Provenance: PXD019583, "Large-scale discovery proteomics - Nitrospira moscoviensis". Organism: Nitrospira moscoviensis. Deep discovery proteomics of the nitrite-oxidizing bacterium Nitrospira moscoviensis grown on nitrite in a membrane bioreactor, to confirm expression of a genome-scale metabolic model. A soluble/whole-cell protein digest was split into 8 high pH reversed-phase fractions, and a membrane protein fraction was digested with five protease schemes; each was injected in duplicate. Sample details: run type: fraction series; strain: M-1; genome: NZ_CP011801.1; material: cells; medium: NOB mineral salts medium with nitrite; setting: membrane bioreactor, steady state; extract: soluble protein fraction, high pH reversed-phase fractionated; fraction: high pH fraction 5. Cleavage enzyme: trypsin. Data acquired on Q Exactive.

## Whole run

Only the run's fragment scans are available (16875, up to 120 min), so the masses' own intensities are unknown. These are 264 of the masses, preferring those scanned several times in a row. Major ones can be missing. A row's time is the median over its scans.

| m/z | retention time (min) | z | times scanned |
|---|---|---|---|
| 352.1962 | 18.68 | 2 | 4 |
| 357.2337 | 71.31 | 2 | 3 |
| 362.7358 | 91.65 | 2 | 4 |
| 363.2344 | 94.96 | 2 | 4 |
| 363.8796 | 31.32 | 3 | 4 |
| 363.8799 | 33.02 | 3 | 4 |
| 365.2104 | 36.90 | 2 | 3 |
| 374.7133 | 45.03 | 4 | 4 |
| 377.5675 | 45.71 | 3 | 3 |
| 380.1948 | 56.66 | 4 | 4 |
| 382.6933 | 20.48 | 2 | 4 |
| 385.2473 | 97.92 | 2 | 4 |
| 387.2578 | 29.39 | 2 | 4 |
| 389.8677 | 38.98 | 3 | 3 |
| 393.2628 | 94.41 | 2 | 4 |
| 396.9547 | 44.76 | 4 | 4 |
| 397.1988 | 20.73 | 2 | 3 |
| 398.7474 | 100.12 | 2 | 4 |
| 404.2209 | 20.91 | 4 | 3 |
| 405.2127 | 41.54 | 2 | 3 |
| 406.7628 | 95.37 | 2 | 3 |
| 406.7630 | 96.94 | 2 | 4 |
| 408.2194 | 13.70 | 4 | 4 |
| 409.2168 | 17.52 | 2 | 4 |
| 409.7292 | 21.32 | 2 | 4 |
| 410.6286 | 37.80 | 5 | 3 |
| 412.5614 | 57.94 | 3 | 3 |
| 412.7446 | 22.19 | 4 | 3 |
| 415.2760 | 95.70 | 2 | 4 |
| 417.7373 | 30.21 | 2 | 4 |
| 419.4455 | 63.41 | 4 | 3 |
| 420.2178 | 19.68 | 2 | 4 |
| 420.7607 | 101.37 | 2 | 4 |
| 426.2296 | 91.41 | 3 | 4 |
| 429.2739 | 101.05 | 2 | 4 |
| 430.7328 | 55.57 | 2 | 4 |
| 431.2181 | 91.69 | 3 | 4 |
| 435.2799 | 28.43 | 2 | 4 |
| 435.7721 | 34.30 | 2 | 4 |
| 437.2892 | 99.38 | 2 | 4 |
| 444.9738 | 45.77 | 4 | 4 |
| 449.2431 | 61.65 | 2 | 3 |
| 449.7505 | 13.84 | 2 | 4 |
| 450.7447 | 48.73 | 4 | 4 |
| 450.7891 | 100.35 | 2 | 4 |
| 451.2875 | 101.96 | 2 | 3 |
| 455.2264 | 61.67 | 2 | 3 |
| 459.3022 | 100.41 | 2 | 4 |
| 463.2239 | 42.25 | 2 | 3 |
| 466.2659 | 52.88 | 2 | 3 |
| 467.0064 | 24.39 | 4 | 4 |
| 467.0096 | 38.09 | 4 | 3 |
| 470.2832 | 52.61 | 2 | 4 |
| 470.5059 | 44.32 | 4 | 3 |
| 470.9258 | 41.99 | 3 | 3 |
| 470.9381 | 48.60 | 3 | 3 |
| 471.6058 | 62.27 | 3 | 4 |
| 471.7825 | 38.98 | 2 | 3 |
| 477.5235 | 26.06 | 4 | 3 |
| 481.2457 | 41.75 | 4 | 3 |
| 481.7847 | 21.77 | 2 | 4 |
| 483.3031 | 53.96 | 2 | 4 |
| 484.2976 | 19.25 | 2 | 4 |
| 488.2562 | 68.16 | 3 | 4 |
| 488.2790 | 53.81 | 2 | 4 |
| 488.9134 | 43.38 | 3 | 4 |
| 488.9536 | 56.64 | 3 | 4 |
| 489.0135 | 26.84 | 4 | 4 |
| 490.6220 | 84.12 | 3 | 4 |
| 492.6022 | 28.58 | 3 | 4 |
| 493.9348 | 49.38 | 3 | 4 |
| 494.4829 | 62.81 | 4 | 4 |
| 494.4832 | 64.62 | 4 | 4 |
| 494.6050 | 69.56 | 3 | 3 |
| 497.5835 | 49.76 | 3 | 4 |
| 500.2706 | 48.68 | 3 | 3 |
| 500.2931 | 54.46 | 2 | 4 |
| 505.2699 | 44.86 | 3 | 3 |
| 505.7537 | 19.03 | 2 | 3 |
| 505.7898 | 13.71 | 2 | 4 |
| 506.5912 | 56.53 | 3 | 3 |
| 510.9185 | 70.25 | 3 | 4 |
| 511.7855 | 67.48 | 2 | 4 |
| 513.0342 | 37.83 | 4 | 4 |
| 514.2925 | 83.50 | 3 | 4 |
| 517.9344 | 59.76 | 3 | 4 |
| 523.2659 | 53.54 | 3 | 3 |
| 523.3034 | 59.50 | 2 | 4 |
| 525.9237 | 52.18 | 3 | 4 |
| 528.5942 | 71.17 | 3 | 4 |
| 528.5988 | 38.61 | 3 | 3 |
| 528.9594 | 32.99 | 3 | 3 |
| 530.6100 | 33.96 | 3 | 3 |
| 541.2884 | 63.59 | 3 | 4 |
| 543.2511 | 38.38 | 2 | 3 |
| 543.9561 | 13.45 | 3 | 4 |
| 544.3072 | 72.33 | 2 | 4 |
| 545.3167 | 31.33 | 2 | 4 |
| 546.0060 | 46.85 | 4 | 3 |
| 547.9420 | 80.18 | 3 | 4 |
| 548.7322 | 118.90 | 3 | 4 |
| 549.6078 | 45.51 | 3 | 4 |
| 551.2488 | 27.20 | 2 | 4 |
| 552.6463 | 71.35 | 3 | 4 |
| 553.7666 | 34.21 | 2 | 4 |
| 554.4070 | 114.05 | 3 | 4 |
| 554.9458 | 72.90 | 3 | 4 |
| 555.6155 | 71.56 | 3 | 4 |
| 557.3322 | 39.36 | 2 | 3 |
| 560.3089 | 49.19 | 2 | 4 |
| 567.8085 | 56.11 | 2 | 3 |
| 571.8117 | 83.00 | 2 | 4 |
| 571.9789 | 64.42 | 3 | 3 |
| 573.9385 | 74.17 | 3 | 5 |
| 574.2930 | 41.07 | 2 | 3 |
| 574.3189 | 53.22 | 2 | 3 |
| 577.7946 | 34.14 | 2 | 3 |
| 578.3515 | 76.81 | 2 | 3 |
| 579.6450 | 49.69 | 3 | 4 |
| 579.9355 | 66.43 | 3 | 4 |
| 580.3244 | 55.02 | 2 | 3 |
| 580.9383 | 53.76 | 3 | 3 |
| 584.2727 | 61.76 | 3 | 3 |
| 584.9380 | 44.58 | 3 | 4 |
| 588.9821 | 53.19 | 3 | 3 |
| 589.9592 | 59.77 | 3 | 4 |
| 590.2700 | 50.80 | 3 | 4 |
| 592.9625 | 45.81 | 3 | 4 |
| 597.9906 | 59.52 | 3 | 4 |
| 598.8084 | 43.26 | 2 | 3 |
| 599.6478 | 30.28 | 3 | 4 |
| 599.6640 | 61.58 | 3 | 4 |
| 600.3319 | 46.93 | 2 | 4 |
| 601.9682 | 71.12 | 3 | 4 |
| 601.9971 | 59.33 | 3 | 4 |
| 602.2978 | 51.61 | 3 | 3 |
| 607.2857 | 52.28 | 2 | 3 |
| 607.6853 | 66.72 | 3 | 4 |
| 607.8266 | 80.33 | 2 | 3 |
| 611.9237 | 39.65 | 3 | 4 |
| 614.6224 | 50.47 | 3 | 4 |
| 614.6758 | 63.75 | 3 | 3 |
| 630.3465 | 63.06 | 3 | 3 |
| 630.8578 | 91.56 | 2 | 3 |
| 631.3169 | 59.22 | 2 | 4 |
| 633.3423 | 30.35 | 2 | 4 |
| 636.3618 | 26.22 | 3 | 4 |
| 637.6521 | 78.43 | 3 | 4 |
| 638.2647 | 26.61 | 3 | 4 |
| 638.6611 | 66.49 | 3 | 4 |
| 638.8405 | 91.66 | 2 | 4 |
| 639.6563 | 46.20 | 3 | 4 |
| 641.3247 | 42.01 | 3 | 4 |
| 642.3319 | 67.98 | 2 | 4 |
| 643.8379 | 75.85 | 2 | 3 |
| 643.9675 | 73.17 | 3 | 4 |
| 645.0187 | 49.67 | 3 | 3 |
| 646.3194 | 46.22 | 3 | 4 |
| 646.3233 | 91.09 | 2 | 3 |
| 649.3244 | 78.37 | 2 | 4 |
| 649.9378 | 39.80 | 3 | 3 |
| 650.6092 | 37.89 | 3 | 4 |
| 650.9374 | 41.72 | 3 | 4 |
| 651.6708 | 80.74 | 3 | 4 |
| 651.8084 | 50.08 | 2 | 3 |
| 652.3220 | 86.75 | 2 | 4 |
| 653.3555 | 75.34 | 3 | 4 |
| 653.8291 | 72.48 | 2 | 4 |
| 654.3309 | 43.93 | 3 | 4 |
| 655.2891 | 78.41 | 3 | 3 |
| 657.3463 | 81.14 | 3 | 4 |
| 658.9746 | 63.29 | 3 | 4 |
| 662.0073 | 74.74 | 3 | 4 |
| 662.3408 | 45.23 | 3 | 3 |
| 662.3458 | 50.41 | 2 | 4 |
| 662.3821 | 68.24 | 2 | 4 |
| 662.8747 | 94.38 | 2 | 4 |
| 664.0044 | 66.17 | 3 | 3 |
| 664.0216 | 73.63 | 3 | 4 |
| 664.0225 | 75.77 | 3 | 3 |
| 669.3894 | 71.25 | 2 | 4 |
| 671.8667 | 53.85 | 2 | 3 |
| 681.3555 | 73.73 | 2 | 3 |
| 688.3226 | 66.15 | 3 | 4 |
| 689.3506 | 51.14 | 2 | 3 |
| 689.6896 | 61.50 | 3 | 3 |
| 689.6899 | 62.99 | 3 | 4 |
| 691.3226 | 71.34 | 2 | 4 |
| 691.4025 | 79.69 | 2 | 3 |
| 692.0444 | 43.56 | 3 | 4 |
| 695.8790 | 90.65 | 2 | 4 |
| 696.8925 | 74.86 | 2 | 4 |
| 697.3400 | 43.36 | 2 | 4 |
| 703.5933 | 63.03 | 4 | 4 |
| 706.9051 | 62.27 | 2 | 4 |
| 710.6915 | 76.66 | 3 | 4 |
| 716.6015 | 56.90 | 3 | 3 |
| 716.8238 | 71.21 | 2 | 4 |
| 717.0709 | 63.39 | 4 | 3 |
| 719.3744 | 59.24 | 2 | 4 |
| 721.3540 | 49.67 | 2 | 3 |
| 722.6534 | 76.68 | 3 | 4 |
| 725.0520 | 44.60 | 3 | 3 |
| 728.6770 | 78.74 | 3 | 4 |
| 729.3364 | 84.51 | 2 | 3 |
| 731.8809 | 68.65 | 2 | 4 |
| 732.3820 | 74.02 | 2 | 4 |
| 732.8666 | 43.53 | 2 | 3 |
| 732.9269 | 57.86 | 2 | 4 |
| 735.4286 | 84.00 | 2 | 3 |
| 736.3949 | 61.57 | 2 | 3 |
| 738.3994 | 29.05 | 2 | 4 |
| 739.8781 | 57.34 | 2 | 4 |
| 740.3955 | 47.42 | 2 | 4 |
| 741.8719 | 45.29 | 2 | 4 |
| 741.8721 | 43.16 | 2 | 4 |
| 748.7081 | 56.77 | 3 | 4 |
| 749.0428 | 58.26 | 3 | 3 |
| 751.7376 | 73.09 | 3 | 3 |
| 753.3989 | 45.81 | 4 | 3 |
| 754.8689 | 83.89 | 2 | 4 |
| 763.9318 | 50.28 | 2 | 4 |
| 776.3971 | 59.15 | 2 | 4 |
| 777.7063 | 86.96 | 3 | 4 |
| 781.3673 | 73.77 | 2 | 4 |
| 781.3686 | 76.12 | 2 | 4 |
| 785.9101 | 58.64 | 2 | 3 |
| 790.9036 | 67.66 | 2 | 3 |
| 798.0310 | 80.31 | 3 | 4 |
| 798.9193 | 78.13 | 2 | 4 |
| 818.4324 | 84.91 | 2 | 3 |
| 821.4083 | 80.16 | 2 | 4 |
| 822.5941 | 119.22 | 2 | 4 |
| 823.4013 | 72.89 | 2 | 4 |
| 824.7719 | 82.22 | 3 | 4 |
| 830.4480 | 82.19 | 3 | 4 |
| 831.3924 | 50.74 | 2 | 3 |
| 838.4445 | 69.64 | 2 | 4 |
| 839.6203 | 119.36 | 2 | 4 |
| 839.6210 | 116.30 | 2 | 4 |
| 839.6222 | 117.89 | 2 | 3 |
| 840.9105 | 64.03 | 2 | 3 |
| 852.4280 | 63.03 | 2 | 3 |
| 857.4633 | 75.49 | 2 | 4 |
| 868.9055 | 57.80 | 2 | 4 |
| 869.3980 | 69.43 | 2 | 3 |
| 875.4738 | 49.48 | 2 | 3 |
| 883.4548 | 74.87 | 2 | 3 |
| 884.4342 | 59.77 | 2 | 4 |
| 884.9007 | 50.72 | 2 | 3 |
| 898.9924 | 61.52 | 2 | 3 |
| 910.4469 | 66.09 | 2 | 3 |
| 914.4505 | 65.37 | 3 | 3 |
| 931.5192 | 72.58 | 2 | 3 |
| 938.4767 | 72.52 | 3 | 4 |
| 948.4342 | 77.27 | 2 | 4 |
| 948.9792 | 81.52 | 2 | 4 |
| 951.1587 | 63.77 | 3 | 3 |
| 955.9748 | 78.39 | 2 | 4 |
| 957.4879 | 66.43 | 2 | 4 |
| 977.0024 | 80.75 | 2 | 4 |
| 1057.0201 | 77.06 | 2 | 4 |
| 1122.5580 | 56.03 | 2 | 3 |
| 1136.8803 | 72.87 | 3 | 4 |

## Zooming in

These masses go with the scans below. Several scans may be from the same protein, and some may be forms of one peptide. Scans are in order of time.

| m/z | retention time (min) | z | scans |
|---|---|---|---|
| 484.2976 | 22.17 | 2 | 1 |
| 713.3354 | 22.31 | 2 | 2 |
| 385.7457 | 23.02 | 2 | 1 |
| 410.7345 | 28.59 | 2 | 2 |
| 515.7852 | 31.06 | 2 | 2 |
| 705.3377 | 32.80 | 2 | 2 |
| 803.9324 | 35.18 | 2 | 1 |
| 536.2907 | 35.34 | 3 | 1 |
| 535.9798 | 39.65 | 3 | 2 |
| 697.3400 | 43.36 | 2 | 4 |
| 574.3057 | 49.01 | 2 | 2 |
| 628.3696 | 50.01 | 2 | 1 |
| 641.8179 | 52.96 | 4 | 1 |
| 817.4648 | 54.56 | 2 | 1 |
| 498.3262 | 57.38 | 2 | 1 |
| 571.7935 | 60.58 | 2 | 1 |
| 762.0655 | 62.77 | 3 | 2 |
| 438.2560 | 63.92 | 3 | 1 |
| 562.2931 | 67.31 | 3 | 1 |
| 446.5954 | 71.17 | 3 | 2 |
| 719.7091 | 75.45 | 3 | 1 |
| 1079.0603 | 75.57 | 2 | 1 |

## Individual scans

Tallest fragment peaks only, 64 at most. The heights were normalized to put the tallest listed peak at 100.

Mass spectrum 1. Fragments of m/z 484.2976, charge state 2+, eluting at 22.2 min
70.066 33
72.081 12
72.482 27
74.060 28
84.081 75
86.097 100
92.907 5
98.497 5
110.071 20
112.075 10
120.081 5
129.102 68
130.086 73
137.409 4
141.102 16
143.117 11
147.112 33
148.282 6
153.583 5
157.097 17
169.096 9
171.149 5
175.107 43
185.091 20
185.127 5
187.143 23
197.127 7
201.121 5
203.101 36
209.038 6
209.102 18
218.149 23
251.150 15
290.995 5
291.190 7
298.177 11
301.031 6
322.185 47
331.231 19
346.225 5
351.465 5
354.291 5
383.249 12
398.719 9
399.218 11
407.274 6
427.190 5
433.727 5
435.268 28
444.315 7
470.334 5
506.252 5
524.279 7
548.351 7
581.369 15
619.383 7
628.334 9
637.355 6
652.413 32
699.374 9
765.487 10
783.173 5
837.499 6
ID: TTIAHIIAK
Estimated probability: 99%
Next best: none found
Protein: Holliday junction branch migration complex subunit RuvB (ruvB, A0A0K2G7E4)
Assigned peaks:
70.066 33 unknown
72.081 12 unknown
72.482 27 unknown
74.060 28 a1
84.081 75 imm(K-NH3)
86.097 100 imm(L/I)
92.907 5 unknown
98.497 5 unknown
110.071 20 imm(H)
112.075 10 unknown
120.081 5 unknown
129.102 68 y1-H2O
130.086 73 y1-NH3
137.409 4 unknown
141.102 16 unknown
143.117 11 unknown
147.112 33 y1
148.282 6 unknown
153.583 5 unknown
157.097 17 unknown
169.096 9 unknown
171.149 5 unknown
175.107 43 a2
185.091 20 b2-H2O
185.127 5 IA internal
187.143 23 unknown
197.127 7 unknown
201.121 5 y2-NH3
203.101 36 b2
209.038 6 unknown
209.102 18 AH internal
218.149 23 y2
251.150 15 HI internal
290.995 5 unknown
291.190 7 y5++
298.177 11 b3-H2O
301.031 6 unknown
322.185 47 IAH internal
331.231 19 y3
346.225 5 unknown
351.465 5 unknown
354.291 5 unknown
383.249 12 y7++
398.719 9 unknown
399.218 11 unknown
407.274 6 unknown
427.190 5 unknown
433.727 5 unknown
435.268 28 IAHI internal
444.315 7 y4
470.334 5 unknown
506.252 5 unknown
524.279 7 b5
548.351 7 unknown
581.369 15 y5
619.383 7 unknown
628.334 9 unknown
637.355 6 b6
652.413 32 y6
699.374 9 unknown
765.487 10 y7
783.173 5 unknown
837.499 6 unknown

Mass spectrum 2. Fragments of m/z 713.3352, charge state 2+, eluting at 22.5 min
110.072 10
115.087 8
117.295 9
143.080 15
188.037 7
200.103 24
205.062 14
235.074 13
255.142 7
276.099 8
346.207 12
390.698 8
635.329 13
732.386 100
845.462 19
ID: AAGM(ox)SM(ox)IPTSTGAAK
Estimated probability: 90%
Next best: none found
Protein: Glyceraldehyde-3-phosphate dehydrogenase (gapA, A0A0K2G8Y1)
Assigned peaks:
110.072 10 unknown
115.087 8 a2
117.295 9 unknown
143.080 15 b2
188.037 7 unknown
200.103 24 b3
205.062 14 GM(ox) internal
235.074 13 M(ox)S internal
255.142 7 unknown
276.099 8 AGM(ox) internal
346.207 12 y4
390.698 8 unknown
635.329 13 y7
732.386 100 y8
845.462 19 y9

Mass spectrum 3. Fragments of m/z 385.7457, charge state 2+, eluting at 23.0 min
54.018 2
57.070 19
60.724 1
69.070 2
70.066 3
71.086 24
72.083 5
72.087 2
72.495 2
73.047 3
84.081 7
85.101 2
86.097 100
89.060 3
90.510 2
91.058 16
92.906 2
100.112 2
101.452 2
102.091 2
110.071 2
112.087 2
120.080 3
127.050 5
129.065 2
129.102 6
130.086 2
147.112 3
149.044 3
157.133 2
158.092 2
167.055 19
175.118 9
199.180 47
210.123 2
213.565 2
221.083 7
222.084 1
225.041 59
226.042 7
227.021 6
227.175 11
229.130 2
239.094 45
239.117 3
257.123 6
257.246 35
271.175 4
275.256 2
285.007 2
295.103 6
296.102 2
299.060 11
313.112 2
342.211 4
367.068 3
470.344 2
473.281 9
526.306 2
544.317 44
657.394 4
ID: LIAGGAIR
Estimated probability: 98%
Next best: none found
Protein: Putative 2-deoxycytidine 5-triphosphate deaminase (NITMOv2_4080, A0A0K2GHY9)
Assigned peaks:
54.018 2 unknown
57.070 19 unknown
60.724 1 unknown
69.070 2 unknown
70.066 3 unknown
71.086 24 unknown
72.083 5 unknown
72.087 2 unknown
72.495 2 unknown
73.047 3 unknown
84.081 7 unknown
85.101 2 unknown
86.097 100 imm(L/I)
89.060 3 unknown
90.510 2 unknown
91.058 16 unknown
92.906 2 unknown
100.112 2 unknown
101.452 2 unknown
102.091 2 unknown
110.071 2 unknown
112.087 2 imm(R-NH3)
120.080 3 unknown
127.050 5 unknown
129.065 2 unknown
129.102 6 unknown
130.086 2 unknown
147.112 3 unknown
149.044 3 unknown
157.133 2 unknown
158.092 2 y1-NH3
167.055 19 unknown
175.118 9 y1
199.180 47 a2
210.123 2 unknown
213.565 2 unknown
221.083 7 unknown
222.084 1 unknown
225.041 59 unknown
226.042 7 unknown
227.021 6 unknown
227.175 11 b2
229.130 2 unknown
239.094 45 unknown
239.117 3 unknown
257.123 6 AGGA internal
257.246 35 unknown
271.175 4 y2-NH3
275.256 2 unknown
285.007 2 unknown
295.103 6 unknown
296.102 2 unknown
299.060 11 unknown
313.112 2 unknown
342.211 4 y3-NH3
367.068 3 unknown
470.344 2 unknown
473.281 9 y5
526.306 2 unknown
544.317 44 y6
657.394 4 y7

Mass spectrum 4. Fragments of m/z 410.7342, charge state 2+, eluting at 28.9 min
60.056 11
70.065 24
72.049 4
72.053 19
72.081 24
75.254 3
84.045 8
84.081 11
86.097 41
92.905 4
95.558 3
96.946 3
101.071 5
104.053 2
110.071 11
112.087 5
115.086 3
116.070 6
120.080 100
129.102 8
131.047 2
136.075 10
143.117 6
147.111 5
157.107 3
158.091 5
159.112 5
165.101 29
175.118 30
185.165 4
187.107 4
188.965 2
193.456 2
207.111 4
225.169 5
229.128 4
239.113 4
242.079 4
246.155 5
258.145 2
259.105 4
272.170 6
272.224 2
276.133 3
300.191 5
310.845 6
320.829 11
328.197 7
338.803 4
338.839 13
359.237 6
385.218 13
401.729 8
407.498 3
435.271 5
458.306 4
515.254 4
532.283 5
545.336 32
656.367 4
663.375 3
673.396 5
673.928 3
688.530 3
ID: FQSVLAR
Estimated probability: 99%
Next best: none found
Protein: histidine kinase (NITMOv2_3256, A0A0K2GFC2)
Assigned peaks:
60.056 11 unknown
70.065 24 unknown
72.049 4 unknown
72.053 19 unknown
72.081 24 imm(V)
75.254 3 unknown
84.045 8 imm(Q-NH3)
84.081 11 unknown
86.097 41 imm(L/I)
92.905 4 unknown
95.558 3 unknown
96.946 3 unknown
101.071 5 imm(Q)
104.053 2 unknown
110.071 11 unknown
112.087 5 imm(R-NH3)
115.086 3 unknown
116.070 6 unknown
120.080 100 imm(F)
129.102 8 unknown
131.047 2 unknown
136.075 10 unknown
143.117 6 unknown
147.111 5 unknown
157.107 3 y1-H2O
158.091 5 y1-NH3
159.112 5 SV-CO internal
165.101 29 unknown
175.118 30 y1
185.165 4 unknown
187.107 4 SV internal
188.965 2 unknown
193.456 2 unknown
207.111 4 unknown
225.169 5 unknown
229.128 4 y2-NH3
239.113 4 unknown
242.079 4 unknown
246.155 5 y2
258.145 2 unknown
259.105 4 b2-NH3
272.170 6 unknown
272.224 2 unknown
276.133 3 b2
300.191 5 SVL internal
310.845 6 unknown
320.829 11 unknown
328.197 7 y6-H2O++
338.803 4 unknown
338.839 13 unknown
359.237 6 y3
385.218 13 unknown
401.729 8 parent-H2O++
407.498 3 unknown
435.271 5 unknown
458.306 4 y4
515.254 4 unknown
532.283 5 unknown
545.336 32 y5
656.367 4 y6-NH3
663.375 3 unknown
673.396 5 y6
673.928 3 unknown
688.530 3 unknown

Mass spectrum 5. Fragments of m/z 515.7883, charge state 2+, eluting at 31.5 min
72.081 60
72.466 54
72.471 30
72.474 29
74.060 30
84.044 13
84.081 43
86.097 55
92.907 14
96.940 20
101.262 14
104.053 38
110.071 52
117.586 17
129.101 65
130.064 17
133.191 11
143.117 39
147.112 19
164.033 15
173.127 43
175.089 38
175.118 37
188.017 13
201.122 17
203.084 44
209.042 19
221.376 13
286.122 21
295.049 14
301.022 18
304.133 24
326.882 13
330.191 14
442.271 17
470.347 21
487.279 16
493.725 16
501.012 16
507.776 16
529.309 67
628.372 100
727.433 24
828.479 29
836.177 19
ID: MATVVSPVAR
Estimated probability: 99%
Next best: none found
Protein: Phosphodiesterase/alkaline phosphatase D (NITMOv2_0926, A0A0K2G8U6)
Assigned peaks:
72.081 60 imm(V)
72.466 54 unknown
72.471 30 unknown
72.474 29 unknown
74.060 30 imm(T)
84.044 13 unknown
84.081 43 unknown
86.097 55 unknown
92.907 14 unknown
96.940 20 unknown
101.262 14 unknown
104.053 38 imm(M)
110.071 52 unknown
117.586 17 unknown
129.101 65 unknown
130.064 17 unknown
133.191 11 unknown
143.117 39 unknown
147.112 19 unknown
164.033 15 unknown
173.127 43 unknown
175.089 38 a2
175.118 37 y1
188.017 13 unknown
201.122 17 unknown
203.084 44 b2
209.042 19 unknown
221.376 13 unknown
286.122 21 b3-H2O
295.049 14 unknown
301.022 18 unknown
304.133 24 b3
326.882 13 unknown
330.191 14 unknown
442.271 17 y4
470.347 21 unknown
487.279 16 unknown
493.725 16 unknown
501.012 16 unknown
507.776 16 unknown
529.309 67 y5
628.372 100 y6
727.433 24 y7
828.479 29 y8
836.177 19 unknown

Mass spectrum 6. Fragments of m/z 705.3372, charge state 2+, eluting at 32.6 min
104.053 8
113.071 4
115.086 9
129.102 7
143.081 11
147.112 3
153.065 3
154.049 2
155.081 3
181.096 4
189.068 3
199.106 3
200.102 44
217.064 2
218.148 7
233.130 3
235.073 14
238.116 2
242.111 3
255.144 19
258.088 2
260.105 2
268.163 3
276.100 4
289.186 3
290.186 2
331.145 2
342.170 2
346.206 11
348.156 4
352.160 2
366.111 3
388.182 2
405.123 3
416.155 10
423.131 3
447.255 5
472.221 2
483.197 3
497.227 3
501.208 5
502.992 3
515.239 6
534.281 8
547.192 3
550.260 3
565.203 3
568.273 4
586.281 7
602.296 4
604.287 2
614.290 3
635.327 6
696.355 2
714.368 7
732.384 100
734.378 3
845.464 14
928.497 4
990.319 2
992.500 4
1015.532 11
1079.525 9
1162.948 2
Compared with scan 2, this peptide measures about 16.00 Da lighter. The peaks in common include that scan's b2, b3, y4, y7, y8 and y9.
ID: AAGMSM(ox)IPTSTGAAK
Estimated probability: 99%
Next best: none found
Protein: Glyceraldehyde-3-phosphate dehydrogenase (gapA, A0A0K2G8Y1)
Assigned peaks:
104.053 8 imm(M)
113.071 4 unknown
115.086 9 a2
129.102 7 y1-H2O
143.081 11 b2
147.112 3 y1
153.065 3 unknown
154.049 2 unknown
155.081 3 unknown
181.096 4 PT-H2O internal
189.068 3 GM internal
199.106 3 PT internal
200.102 44 b3
217.064 2 SM(ox)-H2O internal
218.148 7 y2
233.130 3 unknown
235.073 14 SM(ox) internal
238.116 2 unknown
242.111 3 unknown
255.144 19 unknown
258.088 2 GMS-H2O internal
260.105 2 AGM internal
268.163 3 unknown
276.100 4 GMS internal
289.186 3 y3
290.186 2 unknown
331.145 2 b4
342.170 2 unknown
346.206 11 y4
348.156 4 SM(ox)I internal
352.160 2 unknown
366.111 3 MSM(ox) internal
388.182 2 unknown
405.123 3 unknown
416.155 10 unknown
423.131 3 GMSM(ox) internal
447.255 5 y5
472.221 2 unknown
483.197 3 unknown
497.227 3 unknown
501.208 5 b6-CH4SO
502.992 3 unknown
515.239 6 PTSTGA internal
534.281 8 y6
547.192 3 b6-H2O
550.260 3 unknown
565.203 3 b6
568.273 4 unknown
586.281 7 unknown
602.296 4 unknown
604.287 2 unknown
614.290 3 b7-CH4SO
635.327 6 y7
696.355 2 unknown
714.368 7 y8-H2O
732.384 100 y8
734.378 3 unknown
845.464 14 y9
928.497 4 y10-CH4SO
990.319 2 unknown
992.500 4 y10
1015.532 11 y11-CH4SO
1079.525 9 y11
1162.948 2 unknown

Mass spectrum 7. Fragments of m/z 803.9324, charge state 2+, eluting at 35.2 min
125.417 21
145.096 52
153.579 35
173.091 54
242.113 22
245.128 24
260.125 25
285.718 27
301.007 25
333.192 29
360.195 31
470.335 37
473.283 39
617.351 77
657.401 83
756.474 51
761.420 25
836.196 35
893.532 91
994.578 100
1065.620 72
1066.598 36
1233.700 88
ID: TASNPAATHVAIIGAGR
Estimated probability: 99%
Next best: none found
Protein: Putative Histidine kinase with N-terminal NAD-binding region (NITMOv2_0123, A0A0K2G6J5)
Assigned peaks:
125.417 21 unknown
145.096 52 a2
153.579 35 unknown
173.091 54 b2
242.113 22 b3-H2O
245.128 24 unknown
260.125 25 b3
285.718 27 unknown
301.007 25 unknown
333.192 29 unknown
360.195 31 y4
470.335 37 unknown
473.283 39 y5
617.351 77 y13++
657.401 83 y7
756.474 51 y8
761.420 25 unknown
836.196 35 unknown
893.532 91 y9
994.578 100 y10
1065.620 72 y11
1066.598 36 unknown
1233.700 88 y13

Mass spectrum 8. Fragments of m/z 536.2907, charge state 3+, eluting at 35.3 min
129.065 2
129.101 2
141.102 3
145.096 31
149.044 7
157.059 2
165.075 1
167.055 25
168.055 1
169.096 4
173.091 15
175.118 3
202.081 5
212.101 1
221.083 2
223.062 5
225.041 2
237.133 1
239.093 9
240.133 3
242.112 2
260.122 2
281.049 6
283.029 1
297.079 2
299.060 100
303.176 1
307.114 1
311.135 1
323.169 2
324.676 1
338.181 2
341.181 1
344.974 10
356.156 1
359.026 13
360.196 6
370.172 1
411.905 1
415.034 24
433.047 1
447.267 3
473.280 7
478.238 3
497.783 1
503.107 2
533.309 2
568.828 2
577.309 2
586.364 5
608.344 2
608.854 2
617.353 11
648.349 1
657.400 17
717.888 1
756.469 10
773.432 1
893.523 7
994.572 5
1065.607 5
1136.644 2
Same neutral mass as scan 7, at another charge and at about the same time. Shared peaks include scan 7's y4, y5, y7, y8, y9, y10, y11 and y13++.
ID: TASNPAATHVAIIGAGR
Estimated probability: 99%
Next best: none found
Protein: Putative Histidine kinase with N-terminal NAD-binding region (NITMOv2_0123, A0A0K2G6J5)
Assigned peaks:
129.065 2 unknown
129.101 2 unknown
141.102 3 unknown
145.096 31 a2
149.044 7 unknown
157.059 2 unknown
165.075 1 unknown
167.055 25 unknown
168.055 1 unknown
169.096 4 unknown
173.091 15 b2
175.118 3 y1
202.081 5 unknown
212.101 1 unknown
221.083 2 unknown
223.062 5 unknown
225.041 2 unknown
237.133 1 unknown
239.093 9 unknown
240.133 3 PAA internal
242.112 2 b3-H2O
260.122 2 b3
281.049 6 unknown
283.029 1 unknown
297.079 2 unknown
299.060 100 unknown
303.176 1 y3
307.114 1 unknown
311.135 1 unknown
323.169 2 unknown
324.676 1 unknown
338.181 2 THV internal
341.181 1 PAAT internal
344.974 10 unknown
356.156 1 b4-H2O
359.026 13 unknown
360.196 6 y4
370.172 1 ASNP internal
411.905 1 unknown
415.034 24 unknown
433.047 1 unknown
447.267 3 y9++
473.280 7 y5
478.238 3 PAATH internal
497.783 1 unknown
503.107 2 unknown
533.309 2 y11++
568.828 2 y12++
577.309 2 PAATHV internal
586.364 5 y6
608.344 2 y13-H2O++
608.854 2 unknown
617.353 11 y13++
648.349 1 unknown
657.400 17 y7
717.888 1 y15++
756.469 10 y8
773.432 1 unknown
893.523 7 y9
994.572 5 y10
1065.607 5 y11
1136.644 2 y12

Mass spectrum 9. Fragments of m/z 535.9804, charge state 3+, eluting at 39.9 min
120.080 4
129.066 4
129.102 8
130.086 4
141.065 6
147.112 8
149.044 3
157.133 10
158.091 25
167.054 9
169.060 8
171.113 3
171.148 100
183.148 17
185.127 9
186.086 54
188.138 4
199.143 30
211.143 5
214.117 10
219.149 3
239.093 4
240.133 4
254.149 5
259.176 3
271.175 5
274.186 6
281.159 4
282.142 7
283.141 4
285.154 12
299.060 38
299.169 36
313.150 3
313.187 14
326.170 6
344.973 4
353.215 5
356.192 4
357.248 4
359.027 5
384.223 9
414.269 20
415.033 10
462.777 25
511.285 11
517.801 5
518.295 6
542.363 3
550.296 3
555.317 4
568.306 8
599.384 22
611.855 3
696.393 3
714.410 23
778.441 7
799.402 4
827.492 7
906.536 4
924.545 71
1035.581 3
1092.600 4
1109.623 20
ID: VVNAIGQPIDGKGPIK
Estimated probability: 99%
Next best: none found
Protein: ATP synthase subunit alpha (atpA, A0A0K2G725)
Assigned peaks:
120.080 4 unknown
129.066 4 unknown
129.102 8 y1-H2O
130.086 4 y1-NH3
141.065 6 unknown
147.112 8 y1
149.044 3 unknown
157.133 10 AI-CO internal
158.091 25 NA-CO internal
167.054 9 unknown
169.060 8 unknown
171.113 3 IG internal
171.148 100 a2
183.148 17 PI-CO internal
185.127 9 AI internal
186.086 54 NA internal
188.138 4 unknown
199.143 30 b2
211.143 5 PI internal
214.117 10 VN internal
219.149 3 unknown
239.093 4 unknown
240.133 4 unknown
254.149 5 unknown
259.176 3 unknown
271.175 5 unknown
274.186 6 unknown
281.159 4 unknown
282.142 7 unknown
283.141 4 unknown
285.154 12 VNA internal
299.060 38 unknown
299.169 36 NAI internal
313.150 3 unknown
313.187 14 b3
326.170 6 PID internal
344.973 4 unknown
353.215 5 unknown
356.192 4 NAIG internal
357.248 4 y3
359.027 5 unknown
384.223 9 b4
414.269 20 y4
415.033 10 unknown
462.777 25 y9++
511.285 11 PIDGK internal
517.801 5 y10-H2O++
518.295 6 y10-NH3++
542.363 3 y5
550.296 3 unknown
555.317 4 y11++
568.306 8 PIDGKG internal
599.384 22 y6
611.855 3 y12++
696.393 3 y7-H2O
714.410 23 y7
778.441 7 unknown
799.402 4 unknown
827.492 7 y8
906.536 4 y9-H2O
924.545 71 y9
1035.581 3 y10-NH3
1092.600 4 y11-NH3
1109.623 20 y11

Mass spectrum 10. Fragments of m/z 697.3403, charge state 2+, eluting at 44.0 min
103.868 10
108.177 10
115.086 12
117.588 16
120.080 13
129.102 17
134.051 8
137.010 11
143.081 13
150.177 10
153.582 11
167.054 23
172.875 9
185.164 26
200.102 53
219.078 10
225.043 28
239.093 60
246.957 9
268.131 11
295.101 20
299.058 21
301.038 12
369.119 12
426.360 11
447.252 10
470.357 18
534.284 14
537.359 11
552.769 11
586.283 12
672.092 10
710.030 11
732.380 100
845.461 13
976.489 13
Compared with scan 6, this peptide measures about 15.99 Da lighter. Shared peaks include that scan's b2, b3, y5, y6, y8 and y9. Moved by the same mass: that scan's y10 to 976.489.
ID: AAGMSMIPTSTGAAK
Estimated probability: 90%
Next best: none found
Protein: Glyceraldehyde-3-phosphate dehydrogenase (gapA, A0A0K2G8Y1)
Assigned peaks:
103.868 10 unknown
108.177 10 unknown
115.086 12 a2
117.588 16 unknown
120.080 13 unknown
129.102 17 y1-H2O
134.051 8 unknown
137.010 11 unknown
143.081 13 b2
150.177 10 unknown
153.582 11 unknown
167.054 23 unknown
172.875 9 unknown
185.164 26 unknown
200.102 53 b3
219.078 10 unknown
225.043 28 unknown
239.093 60 unknown
246.957 9 unknown
268.131 11 unknown
295.101 20 unknown
299.058 21 unknown
301.038 12 unknown
369.119 12 unknown
426.360 11 unknown
447.252 10 y5
470.357 18 unknown
534.284 14 y6
537.359 11 unknown
552.769 11 unknown
586.283 12 unknown
672.092 10 unknown
710.030 11 unknown
732.380 100 y8
845.461 13 y9
976.489 13 y10

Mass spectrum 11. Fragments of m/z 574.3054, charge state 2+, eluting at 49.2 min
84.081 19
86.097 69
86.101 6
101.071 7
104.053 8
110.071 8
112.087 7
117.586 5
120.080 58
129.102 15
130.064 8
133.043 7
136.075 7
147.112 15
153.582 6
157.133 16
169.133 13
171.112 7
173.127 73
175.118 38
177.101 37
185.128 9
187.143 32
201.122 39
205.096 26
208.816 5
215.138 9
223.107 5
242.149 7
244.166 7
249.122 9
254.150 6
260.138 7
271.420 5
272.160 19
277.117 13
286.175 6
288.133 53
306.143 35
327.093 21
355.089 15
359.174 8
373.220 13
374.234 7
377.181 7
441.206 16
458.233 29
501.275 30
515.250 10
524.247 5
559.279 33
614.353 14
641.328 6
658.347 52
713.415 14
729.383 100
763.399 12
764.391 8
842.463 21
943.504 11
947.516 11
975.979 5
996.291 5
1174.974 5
ID: GFTIAVTPGER
Estimated probability: 99%
Next best: none found
Protein: Multidrug resistance ABC transporter ATP-binding and permease (NITMOv2_2407, A0A0K2GDZ0)
Assigned peaks:
84.081 19 unknown
86.097 69 imm(L/I)
86.101 6 unknown
101.071 7 unknown
104.053 8 unknown
110.071 8 unknown
112.087 7 imm(R-NH3)
117.586 5 unknown
120.080 58 imm(F)
129.102 15 unknown
130.064 8 unknown
133.043 7 unknown
136.075 7 unknown
147.112 15 unknown
153.582 6 unknown
157.133 16 IA-CO internal
169.133 13 unknown
171.112 7 AV internal
173.127 73 VT-CO internal
175.118 38 y1
177.101 37 a2
185.128 9 IA internal
187.143 32 TI-CO internal
201.122 39 VT internal
205.096 26 b2
208.816 5 unknown
215.138 9 TI internal
223.107 5 unknown
242.149 7 unknown
244.166 7 unknown
249.122 9 FT internal
254.150 6 AVT-H2O internal
260.138 7 unknown
271.420 5 unknown
272.160 19 AVT internal
277.117 13 unknown
286.175 6 TIA internal
288.133 53 b3-H2O
306.143 35 b3
327.093 21 unknown
355.089 15 unknown
359.174 8 unknown
373.220 13 unknown
374.234 7 unknown
377.181 7 unknown
441.206 16 y4-NH3
458.233 29 y4
501.275 30 unknown
515.250 10 unknown
524.247 5 unknown
559.279 33 y5
614.353 14 unknown
641.328 6 unknown
658.347 52 y6
713.415 14 unknown
729.383 100 y7
763.399 12 unknown
764.391 8 unknown
842.463 21 y8
943.504 11 unknown
947.516 11 unknown
975.979 5 unknown
996.291 5 unknown
1174.974 5 unknown

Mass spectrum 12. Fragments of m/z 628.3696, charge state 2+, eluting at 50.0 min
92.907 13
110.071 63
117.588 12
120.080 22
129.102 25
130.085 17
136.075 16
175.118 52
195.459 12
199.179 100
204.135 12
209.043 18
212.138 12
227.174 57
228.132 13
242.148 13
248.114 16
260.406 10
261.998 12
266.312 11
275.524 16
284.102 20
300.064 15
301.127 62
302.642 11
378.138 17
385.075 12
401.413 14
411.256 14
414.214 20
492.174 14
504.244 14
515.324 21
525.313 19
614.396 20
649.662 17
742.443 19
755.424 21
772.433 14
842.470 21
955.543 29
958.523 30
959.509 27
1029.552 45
ID: LLASEQVIQVR
Estimated probability: 99%
Next best: none found
Protein: Putative ATP dependent transcriptional activator (NITMOv2_1033, A0A0K2G9D5)
Assigned peaks:
92.907 13 unknown
110.071 63 unknown
117.588 12 unknown
120.080 22 unknown
129.102 25 unknown
130.085 17 unknown
136.075 16 unknown
175.118 52 y1
195.459 12 unknown
199.179 100 a2
204.135 12 unknown
209.043 18 unknown
212.138 12 unknown
227.174 57 b2
228.132 13 unknown
242.148 13 unknown
248.114 16 unknown
260.406 10 unknown
261.998 12 unknown
266.312 11 unknown
275.524 16 unknown
284.102 20 unknown
300.064 15 unknown
301.127 62 unknown
302.642 11 unknown
378.138 17 unknown
385.075 12 unknown
401.413 14 unknown
411.256 14 unknown
414.214 20 unknown
492.174 14 unknown
504.244 14 unknown
515.324 21 y4
525.313 19 unknown
614.396 20 y5
649.662 17 unknown
742.443 19 y6
755.424 21 unknown
772.433 14 unknown
842.470 21 unknown
955.543 29 unknown
958.523 30 y8
959.509 27 unknown
1029.552 45 y9

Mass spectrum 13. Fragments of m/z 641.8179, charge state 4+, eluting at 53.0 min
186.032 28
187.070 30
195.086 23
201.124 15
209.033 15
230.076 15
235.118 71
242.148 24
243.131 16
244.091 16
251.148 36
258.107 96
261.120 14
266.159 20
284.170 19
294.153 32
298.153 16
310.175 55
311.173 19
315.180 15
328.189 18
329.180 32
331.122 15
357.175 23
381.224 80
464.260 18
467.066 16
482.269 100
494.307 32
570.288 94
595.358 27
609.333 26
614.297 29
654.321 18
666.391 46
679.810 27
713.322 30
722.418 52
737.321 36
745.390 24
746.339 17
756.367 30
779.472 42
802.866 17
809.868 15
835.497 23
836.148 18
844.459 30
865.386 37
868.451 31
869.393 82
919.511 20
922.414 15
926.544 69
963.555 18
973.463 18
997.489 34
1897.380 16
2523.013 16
ID: HGVM(ox)TTIHSYTNDQQLLDLPHK
Estimated probability: 99%
Next best: none found
Protein: Glyceraldehyde-3-phosphate dehydrogenase (gapA, A0A0K2G8Y1)
Assigned peaks:
186.032 28 unknown
187.070 30 unknown
195.086 23 b2
201.124 15 unknown
209.033 15 unknown
230.076 15 unknown
235.118 71 unknown
242.148 24 unknown
243.131 16 unknown
244.091 16 unknown
251.148 36 unknown
258.107 96 unknown
261.120 14 unknown
266.159 20 a3
284.170 19 y2
294.153 32 b3
298.153 16 unknown
310.175 55 unknown
311.173 19 unknown
315.180 15 unknown
328.189 18 unknown
329.180 32 unknown
331.122 15 TND internal
357.175 23 unknown
381.224 80 y3
464.260 18 unknown
467.066 16 unknown
482.269 100 unknown
494.307 32 y4
570.288 94 unknown
595.358 27 unknown
609.333 26 y5
614.297 29 unknown
654.321 18 unknown
666.391 46 unknown
679.810 27 b12++
713.322 30 unknown
722.418 52 y6
737.321 36 b13++
745.390 24 unknown
746.339 17 unknown
756.367 30 b7
779.472 42 unknown
802.866 17 unknown
809.868 15 unknown
835.497 23 y7
836.148 18 unknown
844.459 30 unknown
865.386 37 b15++
868.451 31 unknown
869.393 82 unknown
919.511 20 unknown
922.414 15 unknown
926.544 69 unknown
963.555 18 y8
973.463 18 unknown
997.489 34 unknown
1897.380 16 unknown
2523.013 16 unknown

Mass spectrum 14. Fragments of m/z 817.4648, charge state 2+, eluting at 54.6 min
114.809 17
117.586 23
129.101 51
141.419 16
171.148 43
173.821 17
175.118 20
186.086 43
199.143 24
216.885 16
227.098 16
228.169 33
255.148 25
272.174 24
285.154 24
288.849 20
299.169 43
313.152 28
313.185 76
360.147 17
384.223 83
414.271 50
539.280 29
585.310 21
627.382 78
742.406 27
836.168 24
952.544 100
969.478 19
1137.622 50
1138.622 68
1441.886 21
Against scan 9, the neutral mass is about 28.00 Da heavier. Recurring here: scan 9's b2, b3, b4 and y4. Moved by the same mass: scan 9's y6 to 627.382, y7 to 742.406, y9 to 952.544, y11 to 1137.622.
ID: VVNAIGQPIDGK(fo)GPIK
Estimated probability: 90%
Next best: none found
Protein: ATP synthase subunit alpha (atpA, A0A0K2G725)
Assigned peaks:
114.809 17 unknown
117.586 23 unknown
129.101 51 y1-H2O
141.419 16 unknown
171.148 43 a2
173.821 17 unknown
175.118 20 unknown
186.086 43 NA internal
199.143 24 b2
216.885 16 unknown
227.098 16 unknown
228.169 33 unknown
255.148 25 unknown
272.174 24 unknown
285.154 24 VNA internal
288.849 20 unknown
299.169 43 NAI internal
313.152 28 unknown
313.185 76 b3
360.147 17 unknown
384.223 83 b4
414.271 50 y4
539.280 29 PIDGK(fo) internal
585.310 21 unknown
627.382 78 y6
742.406 27 y7
836.168 24 unknown
952.544 100 y9
969.478 19 unknown
1137.622 50 y11
1138.622 68 y11 13C
1441.886 21 unknown

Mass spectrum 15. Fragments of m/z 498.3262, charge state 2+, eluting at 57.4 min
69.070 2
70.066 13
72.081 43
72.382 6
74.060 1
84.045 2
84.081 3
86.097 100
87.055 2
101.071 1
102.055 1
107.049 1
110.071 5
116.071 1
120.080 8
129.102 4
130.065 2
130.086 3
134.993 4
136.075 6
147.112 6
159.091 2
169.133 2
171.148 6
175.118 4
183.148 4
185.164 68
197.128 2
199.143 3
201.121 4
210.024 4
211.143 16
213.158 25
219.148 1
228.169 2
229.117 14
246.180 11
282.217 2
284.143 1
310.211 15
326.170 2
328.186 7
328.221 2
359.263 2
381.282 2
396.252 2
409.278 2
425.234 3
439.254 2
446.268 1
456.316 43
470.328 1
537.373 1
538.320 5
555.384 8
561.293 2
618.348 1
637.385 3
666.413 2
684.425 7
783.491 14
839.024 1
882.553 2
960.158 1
ID: IVVEVPLVK
Estimated probability: 99%
Next best: none found
Protein: Putative Histidine kinase with N-terminal NAD-binding region (NITMOv2_0123, A0A0K2G6J5)
Assigned peaks:
69.070 2 unknown
70.066 13 imm(P)
72.081 43 imm(V)
72.382 6 unknown
74.060 1 unknown
84.045 2 imm(E-H2O)
84.081 3 imm(K-NH3)
86.097 100 imm(L/I)
87.055 2 unknown
101.071 1 unknown
102.055 1 imm(E)
107.049 1 unknown
110.071 5 unknown
116.071 1 unknown
120.080 8 unknown
129.102 4 y1-H2O
130.065 2 unknown
130.086 3 y1-NH3
134.993 4 unknown
136.075 6 unknown
147.112 6 y1
159.091 2 unknown
169.133 2 VP-CO internal
171.148 6 VV-CO internal
175.118 4 unknown
183.148 4 PL-CO internal
185.164 68 a2
197.128 2 VP internal
199.143 3 VV internal
201.121 4 VE-CO internal
210.024 4 unknown
211.143 16 PL internal
213.158 25 b2
219.148 1 unknown
228.169 2 y2-H2O
229.117 14 VE internal
246.180 11 y2
282.217 2 unknown
284.143 1 unknown
310.211 15 VPL internal
326.170 2 EVP internal
328.186 7 VVE internal
328.221 2 unknown
359.263 2 y3
381.282 2 unknown
396.252 2 unknown
409.278 2 VPLV internal
425.234 3 VEVP internal
439.254 2 EVPL internal
446.268 1 unknown
456.316 43 y4
470.328 1 unknown
537.373 1 unknown
538.320 5 unknown
555.384 8 y5
561.293 2 unknown
618.348 1 unknown
637.385 3 b6
666.413 2 y6-H2O
684.425 7 y6
783.491 14 y7
839.024 1 unknown
882.553 2 y8
960.158 1 unknown

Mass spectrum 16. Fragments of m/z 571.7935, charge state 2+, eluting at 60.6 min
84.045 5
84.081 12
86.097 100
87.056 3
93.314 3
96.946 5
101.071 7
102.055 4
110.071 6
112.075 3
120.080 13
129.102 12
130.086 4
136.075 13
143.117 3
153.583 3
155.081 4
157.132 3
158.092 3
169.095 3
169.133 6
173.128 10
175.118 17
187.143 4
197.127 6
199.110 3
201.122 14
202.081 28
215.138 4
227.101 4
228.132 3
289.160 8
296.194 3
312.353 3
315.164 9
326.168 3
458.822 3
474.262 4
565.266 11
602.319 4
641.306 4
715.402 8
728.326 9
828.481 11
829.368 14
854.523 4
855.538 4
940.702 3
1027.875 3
ID: LSITYFENR
Estimated probability: 99%
Next best: none found
Protein: Multidrug resistance ABC transporter ATP-binding and permease (NITMOv2_2407, A0A0K2GDZ0)
Assigned peaks:
84.045 5 imm(E-H2O)
84.081 12 unknown
86.097 100 imm(L/I)
87.056 3 imm(N)
93.314 3 unknown
96.946 5 unknown
101.071 7 unknown
102.055 4 imm(E)
110.071 6 unknown
112.075 3 unknown
120.080 13 imm(F)
129.102 12 unknown
130.086 4 unknown
136.075 13 imm(Y)
143.117 3 unknown
153.583 3 unknown
155.081 4 unknown
157.132 3 unknown
158.092 3 y1-NH3
169.095 3 unknown
169.133 6 unknown
173.128 10 a2
175.118 17 y1
187.143 4 IT-CO internal
197.127 6 IT-H2O internal
199.110 3 unknown
201.122 14 b2
202.081 28 unknown
215.138 4 IT internal
227.101 4 unknown
228.132 3 unknown
289.160 8 y2
296.194 3 b3-H2O
312.353 3 unknown
315.164 9 unknown
326.168 3 unknown
458.822 3 unknown
474.262 4 unknown
565.266 11 y4
602.319 4 unknown
641.306 4 unknown
715.402 8 unknown
728.326 9 y5
828.481 11 unknown
829.368 14 y6
854.523 4 unknown
855.538 4 unknown
940.702 3 unknown
1027.875 3 unknown
Further peaks fit a co-eluting peptide: SNILLQGLER [z=2] - b2 202.081, b3 315.164, y4 474.262, y5 602.319, y6 715.402, y7 828.481

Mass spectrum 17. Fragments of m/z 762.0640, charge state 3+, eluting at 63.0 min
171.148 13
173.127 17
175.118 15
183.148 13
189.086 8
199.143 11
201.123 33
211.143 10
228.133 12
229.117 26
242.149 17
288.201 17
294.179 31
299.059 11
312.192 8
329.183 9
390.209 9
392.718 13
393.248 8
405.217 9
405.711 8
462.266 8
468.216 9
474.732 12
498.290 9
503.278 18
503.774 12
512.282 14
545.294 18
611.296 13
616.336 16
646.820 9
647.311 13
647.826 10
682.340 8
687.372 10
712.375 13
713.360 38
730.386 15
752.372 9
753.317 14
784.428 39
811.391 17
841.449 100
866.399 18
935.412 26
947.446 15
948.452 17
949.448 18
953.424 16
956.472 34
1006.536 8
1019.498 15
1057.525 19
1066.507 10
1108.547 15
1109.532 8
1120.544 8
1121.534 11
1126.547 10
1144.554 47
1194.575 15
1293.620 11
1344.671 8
ID: QGTKFPAPLTVSTDGPAAQELR
Estimated probability: 99%
Next best: none found
Protein: Membrane protein insertase YidC (oxaA, A0A0K2G780)
Assigned peaks:
171.148 13 unknown
173.127 17 TV-CO internal
175.118 15 y1
183.148 13 PL-CO internal
189.086 8 ST internal
199.143 11 unknown
201.123 33 TV internal
211.143 10 PL internal
228.133 12 unknown
229.117 26 unknown
242.149 17 unknown
288.201 17 y2
294.179 31 PLT-H2O internal
299.059 11 unknown
312.192 8 PLT internal
329.183 9 unknown
390.209 9 unknown
392.718 13 y7++
393.248 8 unknown
405.217 9 b8-H2O++
405.711 8 b8-NH3++
462.266 8 unknown
468.216 9 unknown
474.732 12 unknown
498.290 9 PLTVS internal
503.278 18 unknown
503.774 12 unknown
512.282 14 b10-H2O++
545.294 18 y4
611.296 13 unknown
616.336 16 y5
646.820 9 unknown
647.311 13 unknown
647.826 10 unknown
682.340 8 unknown
687.372 10 y6
712.375 13 b7-H2O
713.360 38 b7-NH3
730.386 15 b7
752.372 9 unknown
753.317 14 unknown
784.428 39 y7
811.391 17 unknown
841.449 100 y8
866.399 18 unknown
935.412 26 unknown
947.446 15 unknown
948.452 17 unknown
949.448 18 unknown
953.424 16 unknown
956.472 34 y9
1006.536 8 unknown
1019.498 15 unknown
1057.525 19 y10
1066.507 10 unknown
1108.547 15 unknown
1109.532 8 unknown
1120.544 8 unknown
1121.534 11 unknown
1126.547 10 y11-H2O
1144.554 47 y11
1194.575 15 unknown
1293.620 11 unknown
1344.671 8 y13

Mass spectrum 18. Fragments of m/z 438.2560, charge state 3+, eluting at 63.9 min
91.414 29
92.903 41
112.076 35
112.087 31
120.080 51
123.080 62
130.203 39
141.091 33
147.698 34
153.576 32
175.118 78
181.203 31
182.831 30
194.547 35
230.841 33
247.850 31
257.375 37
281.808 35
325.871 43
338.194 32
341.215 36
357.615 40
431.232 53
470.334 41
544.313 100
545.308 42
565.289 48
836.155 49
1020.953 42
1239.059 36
ID: QVIVDTILQQR
Estimated probability: 90%
Next best: none found
Protein: Phosphodiesterase/alkaline phosphatase D (NITMOv2_0926, A0A0K2G8U6)
Assigned peaks:
91.414 29 unknown
92.903 41 unknown
112.076 35 unknown
112.087 31 imm(R-NH3)
120.080 51 unknown
123.080 62 unknown
130.203 39 unknown
141.091 33 unknown
147.698 34 unknown
153.576 32 unknown
175.118 78 y1
181.203 31 unknown
182.831 30 unknown
194.547 35 unknown
230.841 33 unknown
247.850 31 unknown
257.375 37 unknown
281.808 35 unknown
325.871 43 unknown
338.194 32 unknown
341.215 36 b3
357.615 40 unknown
431.232 53 y3
470.334 41 unknown
544.313 100 y4
545.308 42 unknown
565.289 48 unknown
836.155 49 unknown
1020.953 42 unknown
1239.059 36 unknown

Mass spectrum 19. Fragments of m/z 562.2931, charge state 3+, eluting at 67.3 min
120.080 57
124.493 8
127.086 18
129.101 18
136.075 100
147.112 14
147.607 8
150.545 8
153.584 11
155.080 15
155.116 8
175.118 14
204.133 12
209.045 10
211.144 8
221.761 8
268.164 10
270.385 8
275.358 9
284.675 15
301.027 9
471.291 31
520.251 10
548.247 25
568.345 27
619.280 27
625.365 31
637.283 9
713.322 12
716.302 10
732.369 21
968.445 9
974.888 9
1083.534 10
ID: EALDHAIFYGPPGLGK
Estimated probability: 90%
Next best: none found
Protein: Holliday junction branch migration complex subunit RuvB (ruvB, A0A0K2G7E4)
Assigned peaks:
120.080 57 imm(F)
124.493 8 unknown
127.086 18 GP-CO internal
129.101 18 y1-H2O
136.075 100 imm(Y)
147.112 14 y1
147.607 8 unknown
150.545 8 unknown
153.584 11 unknown
155.080 15 GP internal
155.116 8 unknown
175.118 14 unknown
204.133 12 y2
209.045 10 unknown
211.144 8 unknown
221.761 8 unknown
268.164 10 PGL internal
270.385 8 unknown
275.358 9 unknown
284.675 15 y6++
301.027 9 unknown
471.291 31 y5
520.251 10 unknown
548.247 25 b5-H2O
568.345 27 y6
619.280 27 b6-H2O
625.365 31 y7
637.283 9 b6
713.322 12 unknown
716.302 10 unknown
732.369 21 b7-H2O
968.445 9 unknown
974.888 9 unknown
1083.534 10 unknown

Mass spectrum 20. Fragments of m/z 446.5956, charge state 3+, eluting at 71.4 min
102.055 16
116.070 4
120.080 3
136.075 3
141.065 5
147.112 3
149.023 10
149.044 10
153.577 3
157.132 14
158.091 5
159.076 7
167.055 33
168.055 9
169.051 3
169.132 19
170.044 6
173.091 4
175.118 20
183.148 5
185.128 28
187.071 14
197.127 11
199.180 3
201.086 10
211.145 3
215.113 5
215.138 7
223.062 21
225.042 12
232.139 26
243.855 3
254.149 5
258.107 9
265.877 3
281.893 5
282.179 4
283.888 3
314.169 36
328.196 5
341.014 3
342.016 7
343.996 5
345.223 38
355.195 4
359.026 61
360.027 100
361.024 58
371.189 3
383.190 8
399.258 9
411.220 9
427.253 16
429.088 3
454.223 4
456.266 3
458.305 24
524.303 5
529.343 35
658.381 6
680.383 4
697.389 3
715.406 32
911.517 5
ID: IAEIPVGEALIGR
Estimated probability: 99%
Next best: none found
Protein: ATP synthase subunit alpha (atpA, A0A0K2G725)
Assigned peaks:
102.055 16 imm(E)
116.070 4 unknown
120.080 3 unknown
136.075 3 unknown
141.065 5 unknown
147.112 3 unknown
149.023 10 unknown
149.044 10 unknown
153.577 3 unknown
157.132 14 a2
158.091 5 y1-NH3
159.076 7 unknown
167.055 33 unknown
168.055 9 unknown
169.051 3 unknown
169.132 19 unknown
170.044 6 unknown
173.091 4 unknown
175.118 20 y1
183.148 5 unknown
185.128 28 b2
187.071 14 unknown
197.127 11 unknown
199.180 3 unknown
201.086 10 unknown
211.145 3 unknown
215.113 5 y2-NH3
215.138 7 unknown
223.062 21 unknown
225.042 12 unknown
232.139 26 y2
243.855 3 unknown
254.149 5 PVG internal
258.107 9 GEA internal
265.877 3 unknown
281.893 5 unknown
282.179 4 unknown
283.888 3 unknown
314.169 36 b3
328.196 5 y3-NH3
341.014 3 unknown
342.016 7 unknown
343.996 5 unknown
345.223 38 y3
355.195 4 unknown
359.026 61 unknown
360.027 100 unknown
361.024 58 unknown
371.189 3 GEAL internal
383.190 8 PVGE internal
399.258 9 a4
411.220 9 AEIP internal
427.253 16 b4
429.088 3 unknown
454.223 4 PVGEA internal
456.266 3 y9++
458.305 24 y4
524.303 5 b5
529.343 35 y5
658.381 6 y6
680.383 4 unknown
697.389 3 y7-H2O
715.406 32 y7
911.517 5 y9

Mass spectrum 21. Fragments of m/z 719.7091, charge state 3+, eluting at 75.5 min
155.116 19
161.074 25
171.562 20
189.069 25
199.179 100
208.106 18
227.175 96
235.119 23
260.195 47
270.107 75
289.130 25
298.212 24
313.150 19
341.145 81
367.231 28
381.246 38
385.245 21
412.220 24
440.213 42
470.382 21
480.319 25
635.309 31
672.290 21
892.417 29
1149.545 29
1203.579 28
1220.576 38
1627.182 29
ID: ILATVPGDAVAGTVEQNTC(cam)KL
Estimated probability: 90%
Next best: none found
Protein: Putative Leu/Ile/Val-binding protein, periplasmic-binding component of ABC transport system (NITMOv2_0197, A0A0K2G7P8)
Assigned peaks:
155.116 19 unknown
161.074 25 unknown
171.562 20 unknown
189.069 25 unknown
199.179 100 a2
208.106 18 unknown
227.175 96 b2
235.119 23 unknown
260.195 47 y2
270.107 75 PGD internal
289.130 25 C(cam)K internal
298.212 24 b3
313.150 19 unknown
341.145 81 PGDA internal
367.231 28 unknown
381.246 38 b4-H2O
385.245 21 unknown
412.220 24 unknown
440.213 42 PGDAV internal
470.382 21 unknown
480.319 25 b5-H2O
635.309 31 y5
672.290 21 unknown
892.417 29 y7
1149.545 29 y10
1203.579 28 y11-NH3
1220.576 38 y11
1627.182 29 unknown

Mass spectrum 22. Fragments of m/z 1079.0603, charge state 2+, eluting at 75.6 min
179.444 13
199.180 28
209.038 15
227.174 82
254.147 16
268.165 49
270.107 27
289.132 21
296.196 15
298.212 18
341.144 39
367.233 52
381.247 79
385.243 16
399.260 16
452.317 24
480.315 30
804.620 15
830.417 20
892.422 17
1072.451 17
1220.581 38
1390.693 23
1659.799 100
The same neutral mass as scan 21, in a different charge state and at about the same time. The peaks in common include that scan's b2, b3, y7 and y11.
ID: ILATVPGDAVAGTVEQNTC(cam)KL
Estimated probability: 90%
Next best: none found
Protein: Putative Leu/Ile/Val-binding protein, periplasmic-binding component of ABC transport system (NITMOv2_0197, A0A0K2G7P8)
Assigned peaks:
179.444 13 unknown
199.180 28 a2
209.038 15 unknown
227.174 82 b2
254.147 16 VPG internal
268.165 49 unknown
270.107 27 PGD internal
289.132 21 C(cam)K internal
296.196 15 unknown
298.212 18 b3
341.144 39 PGDA internal
367.233 52 unknown
381.247 79 b4-H2O
385.243 16 LATV internal
399.260 16 b4
452.317 24 unknown
480.315 30 b5-H2O
804.620 15 unknown
830.417 20 y16++
892.422 17 y7
1072.451 17 unknown
1220.581 38 y11
1390.693 23 y13
1659.799 100 y16

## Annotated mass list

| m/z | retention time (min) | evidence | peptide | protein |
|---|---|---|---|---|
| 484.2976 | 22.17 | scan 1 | TTIAHIIAK | ruvB |
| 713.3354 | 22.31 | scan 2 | AAGM(ox)SM(ox)IPTSTGAAK | gapA |
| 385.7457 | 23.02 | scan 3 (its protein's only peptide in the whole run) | LIAGGAIR | Putative 2-deoxycytidine 5-triphosphate deaminase (A0A0K2GHY9) (rests on one peptide) |
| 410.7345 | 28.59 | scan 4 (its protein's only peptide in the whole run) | FQSVLAR | histidine kinase (A0A0K2GFC2) (rests on one peptide) |
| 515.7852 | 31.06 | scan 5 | MATVVSPVAR | Phosphodiesterase/alkaline phosphatase D (A0A0K2G8U6) |
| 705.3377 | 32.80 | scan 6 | AAGMSM(ox)IPTSTGAAK | gapA |
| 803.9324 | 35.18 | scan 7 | TASNPAATHVAIIGAGR | Putative Histidine kinase with N-terminal NAD-binding region (A0A0K2G6J5) |
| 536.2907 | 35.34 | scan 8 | TASNPAATHVAIIGAGR | Putative Histidine kinase with N-terminal NAD-binding region (A0A0K2G6J5) |
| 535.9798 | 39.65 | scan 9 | VVNAIGQPIDGKGPIK | atpA |
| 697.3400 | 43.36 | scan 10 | AAGMSMIPTSTGAAK | gapA |
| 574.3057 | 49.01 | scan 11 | GFTIAVTPGER | Multidrug resistance ABC transporter ATP-binding and permease (A0A0K2GDZ0) |
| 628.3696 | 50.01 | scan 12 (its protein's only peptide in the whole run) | LLASEQVIQVR | Putative ATP dependent transcriptional activator (A0A0K2G9D5) (rests on one peptide) |
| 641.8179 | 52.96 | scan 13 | HGVM(ox)TTIHSYTNDQQLLDLPHK | gapA |
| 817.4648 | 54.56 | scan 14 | VVNAIGQPIDGK(fo)GPIK | atpA |
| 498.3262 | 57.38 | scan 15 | IVVEVPLVK | Putative Histidine kinase with N-terminal NAD-binding region (A0A0K2G6J5) |
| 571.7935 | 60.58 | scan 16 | LSITYFENR | Multidrug resistance ABC transporter ATP-binding and permease (A0A0K2GDZ0) |
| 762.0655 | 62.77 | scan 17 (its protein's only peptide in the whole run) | QGTKFPAPLTVSTDGPAAQELR | oxaA (rests on one peptide) |
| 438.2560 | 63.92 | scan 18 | QVIVDTILQQR | Phosphodiesterase/alkaline phosphatase D (A0A0K2G8U6) |
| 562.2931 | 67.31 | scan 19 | EALDHAIFYGPPGLGK | ruvB |
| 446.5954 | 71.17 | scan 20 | IAEIPVGEALIGR | atpA |
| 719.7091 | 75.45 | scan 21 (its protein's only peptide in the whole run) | ILATVPGDAVAGTVEQNTC(cam)KL | Putative Leu/Ile/Val-binding protein, periplasmic-binding component of ABC transport system (A0A0K2G7P8) (rests on one peptide) |
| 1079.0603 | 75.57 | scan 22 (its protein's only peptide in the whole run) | ILATVPGDAVAGTVEQNTC(cam)KL | Putative Leu/Ile/Val-binding protein, periplasmic-binding component of ABC transport system (A0A0K2G7P8) (rests on one peptide) |

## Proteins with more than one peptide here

- Scans 1 and 19: 2 peptides of Holliday junction branch migration complex subunit RuvB (ruvB, A0A0K2G7E4). These scans cover residues 51-75 of its 334 residues.
- Scans 2, 6, 10 and 13: 2 peptides of Glyceraldehyde-3-phosphate dehydrogenase (gapA, A0A0K2G8Y1). These scans cover residues 172-193 and 200-214 of its 337 residues.
- Scans 5 and 18: 2 peptides of Phosphodiesterase/alkaline phosphatase D (NITMOv2_0926, A0A0K2G8U6). These scans cover residues 86-95 and 386-396 of its 491 residues.
- Scans 7, 8 and 15: 2 peptides of Putative Histidine kinase with N-terminal NAD-binding region (NITMOv2_0123, A0A0K2G6J5). These scans cover residues 14-30 and 352-360 of its 369 residues.
- Scans 9, 14 and 20: 2 peptides of ATP synthase subunit alpha (atpA, A0A0K2G725). These scans cover residues 94-122 of its 505 residues.
- Scans 11 and 16: 2 peptides of Multidrug resistance ABC transporter ATP-binding and permease (NITMOv2_2407, A0A0K2GDZ0). These scans cover residues 102-110 and 354-364 of its 574 residues.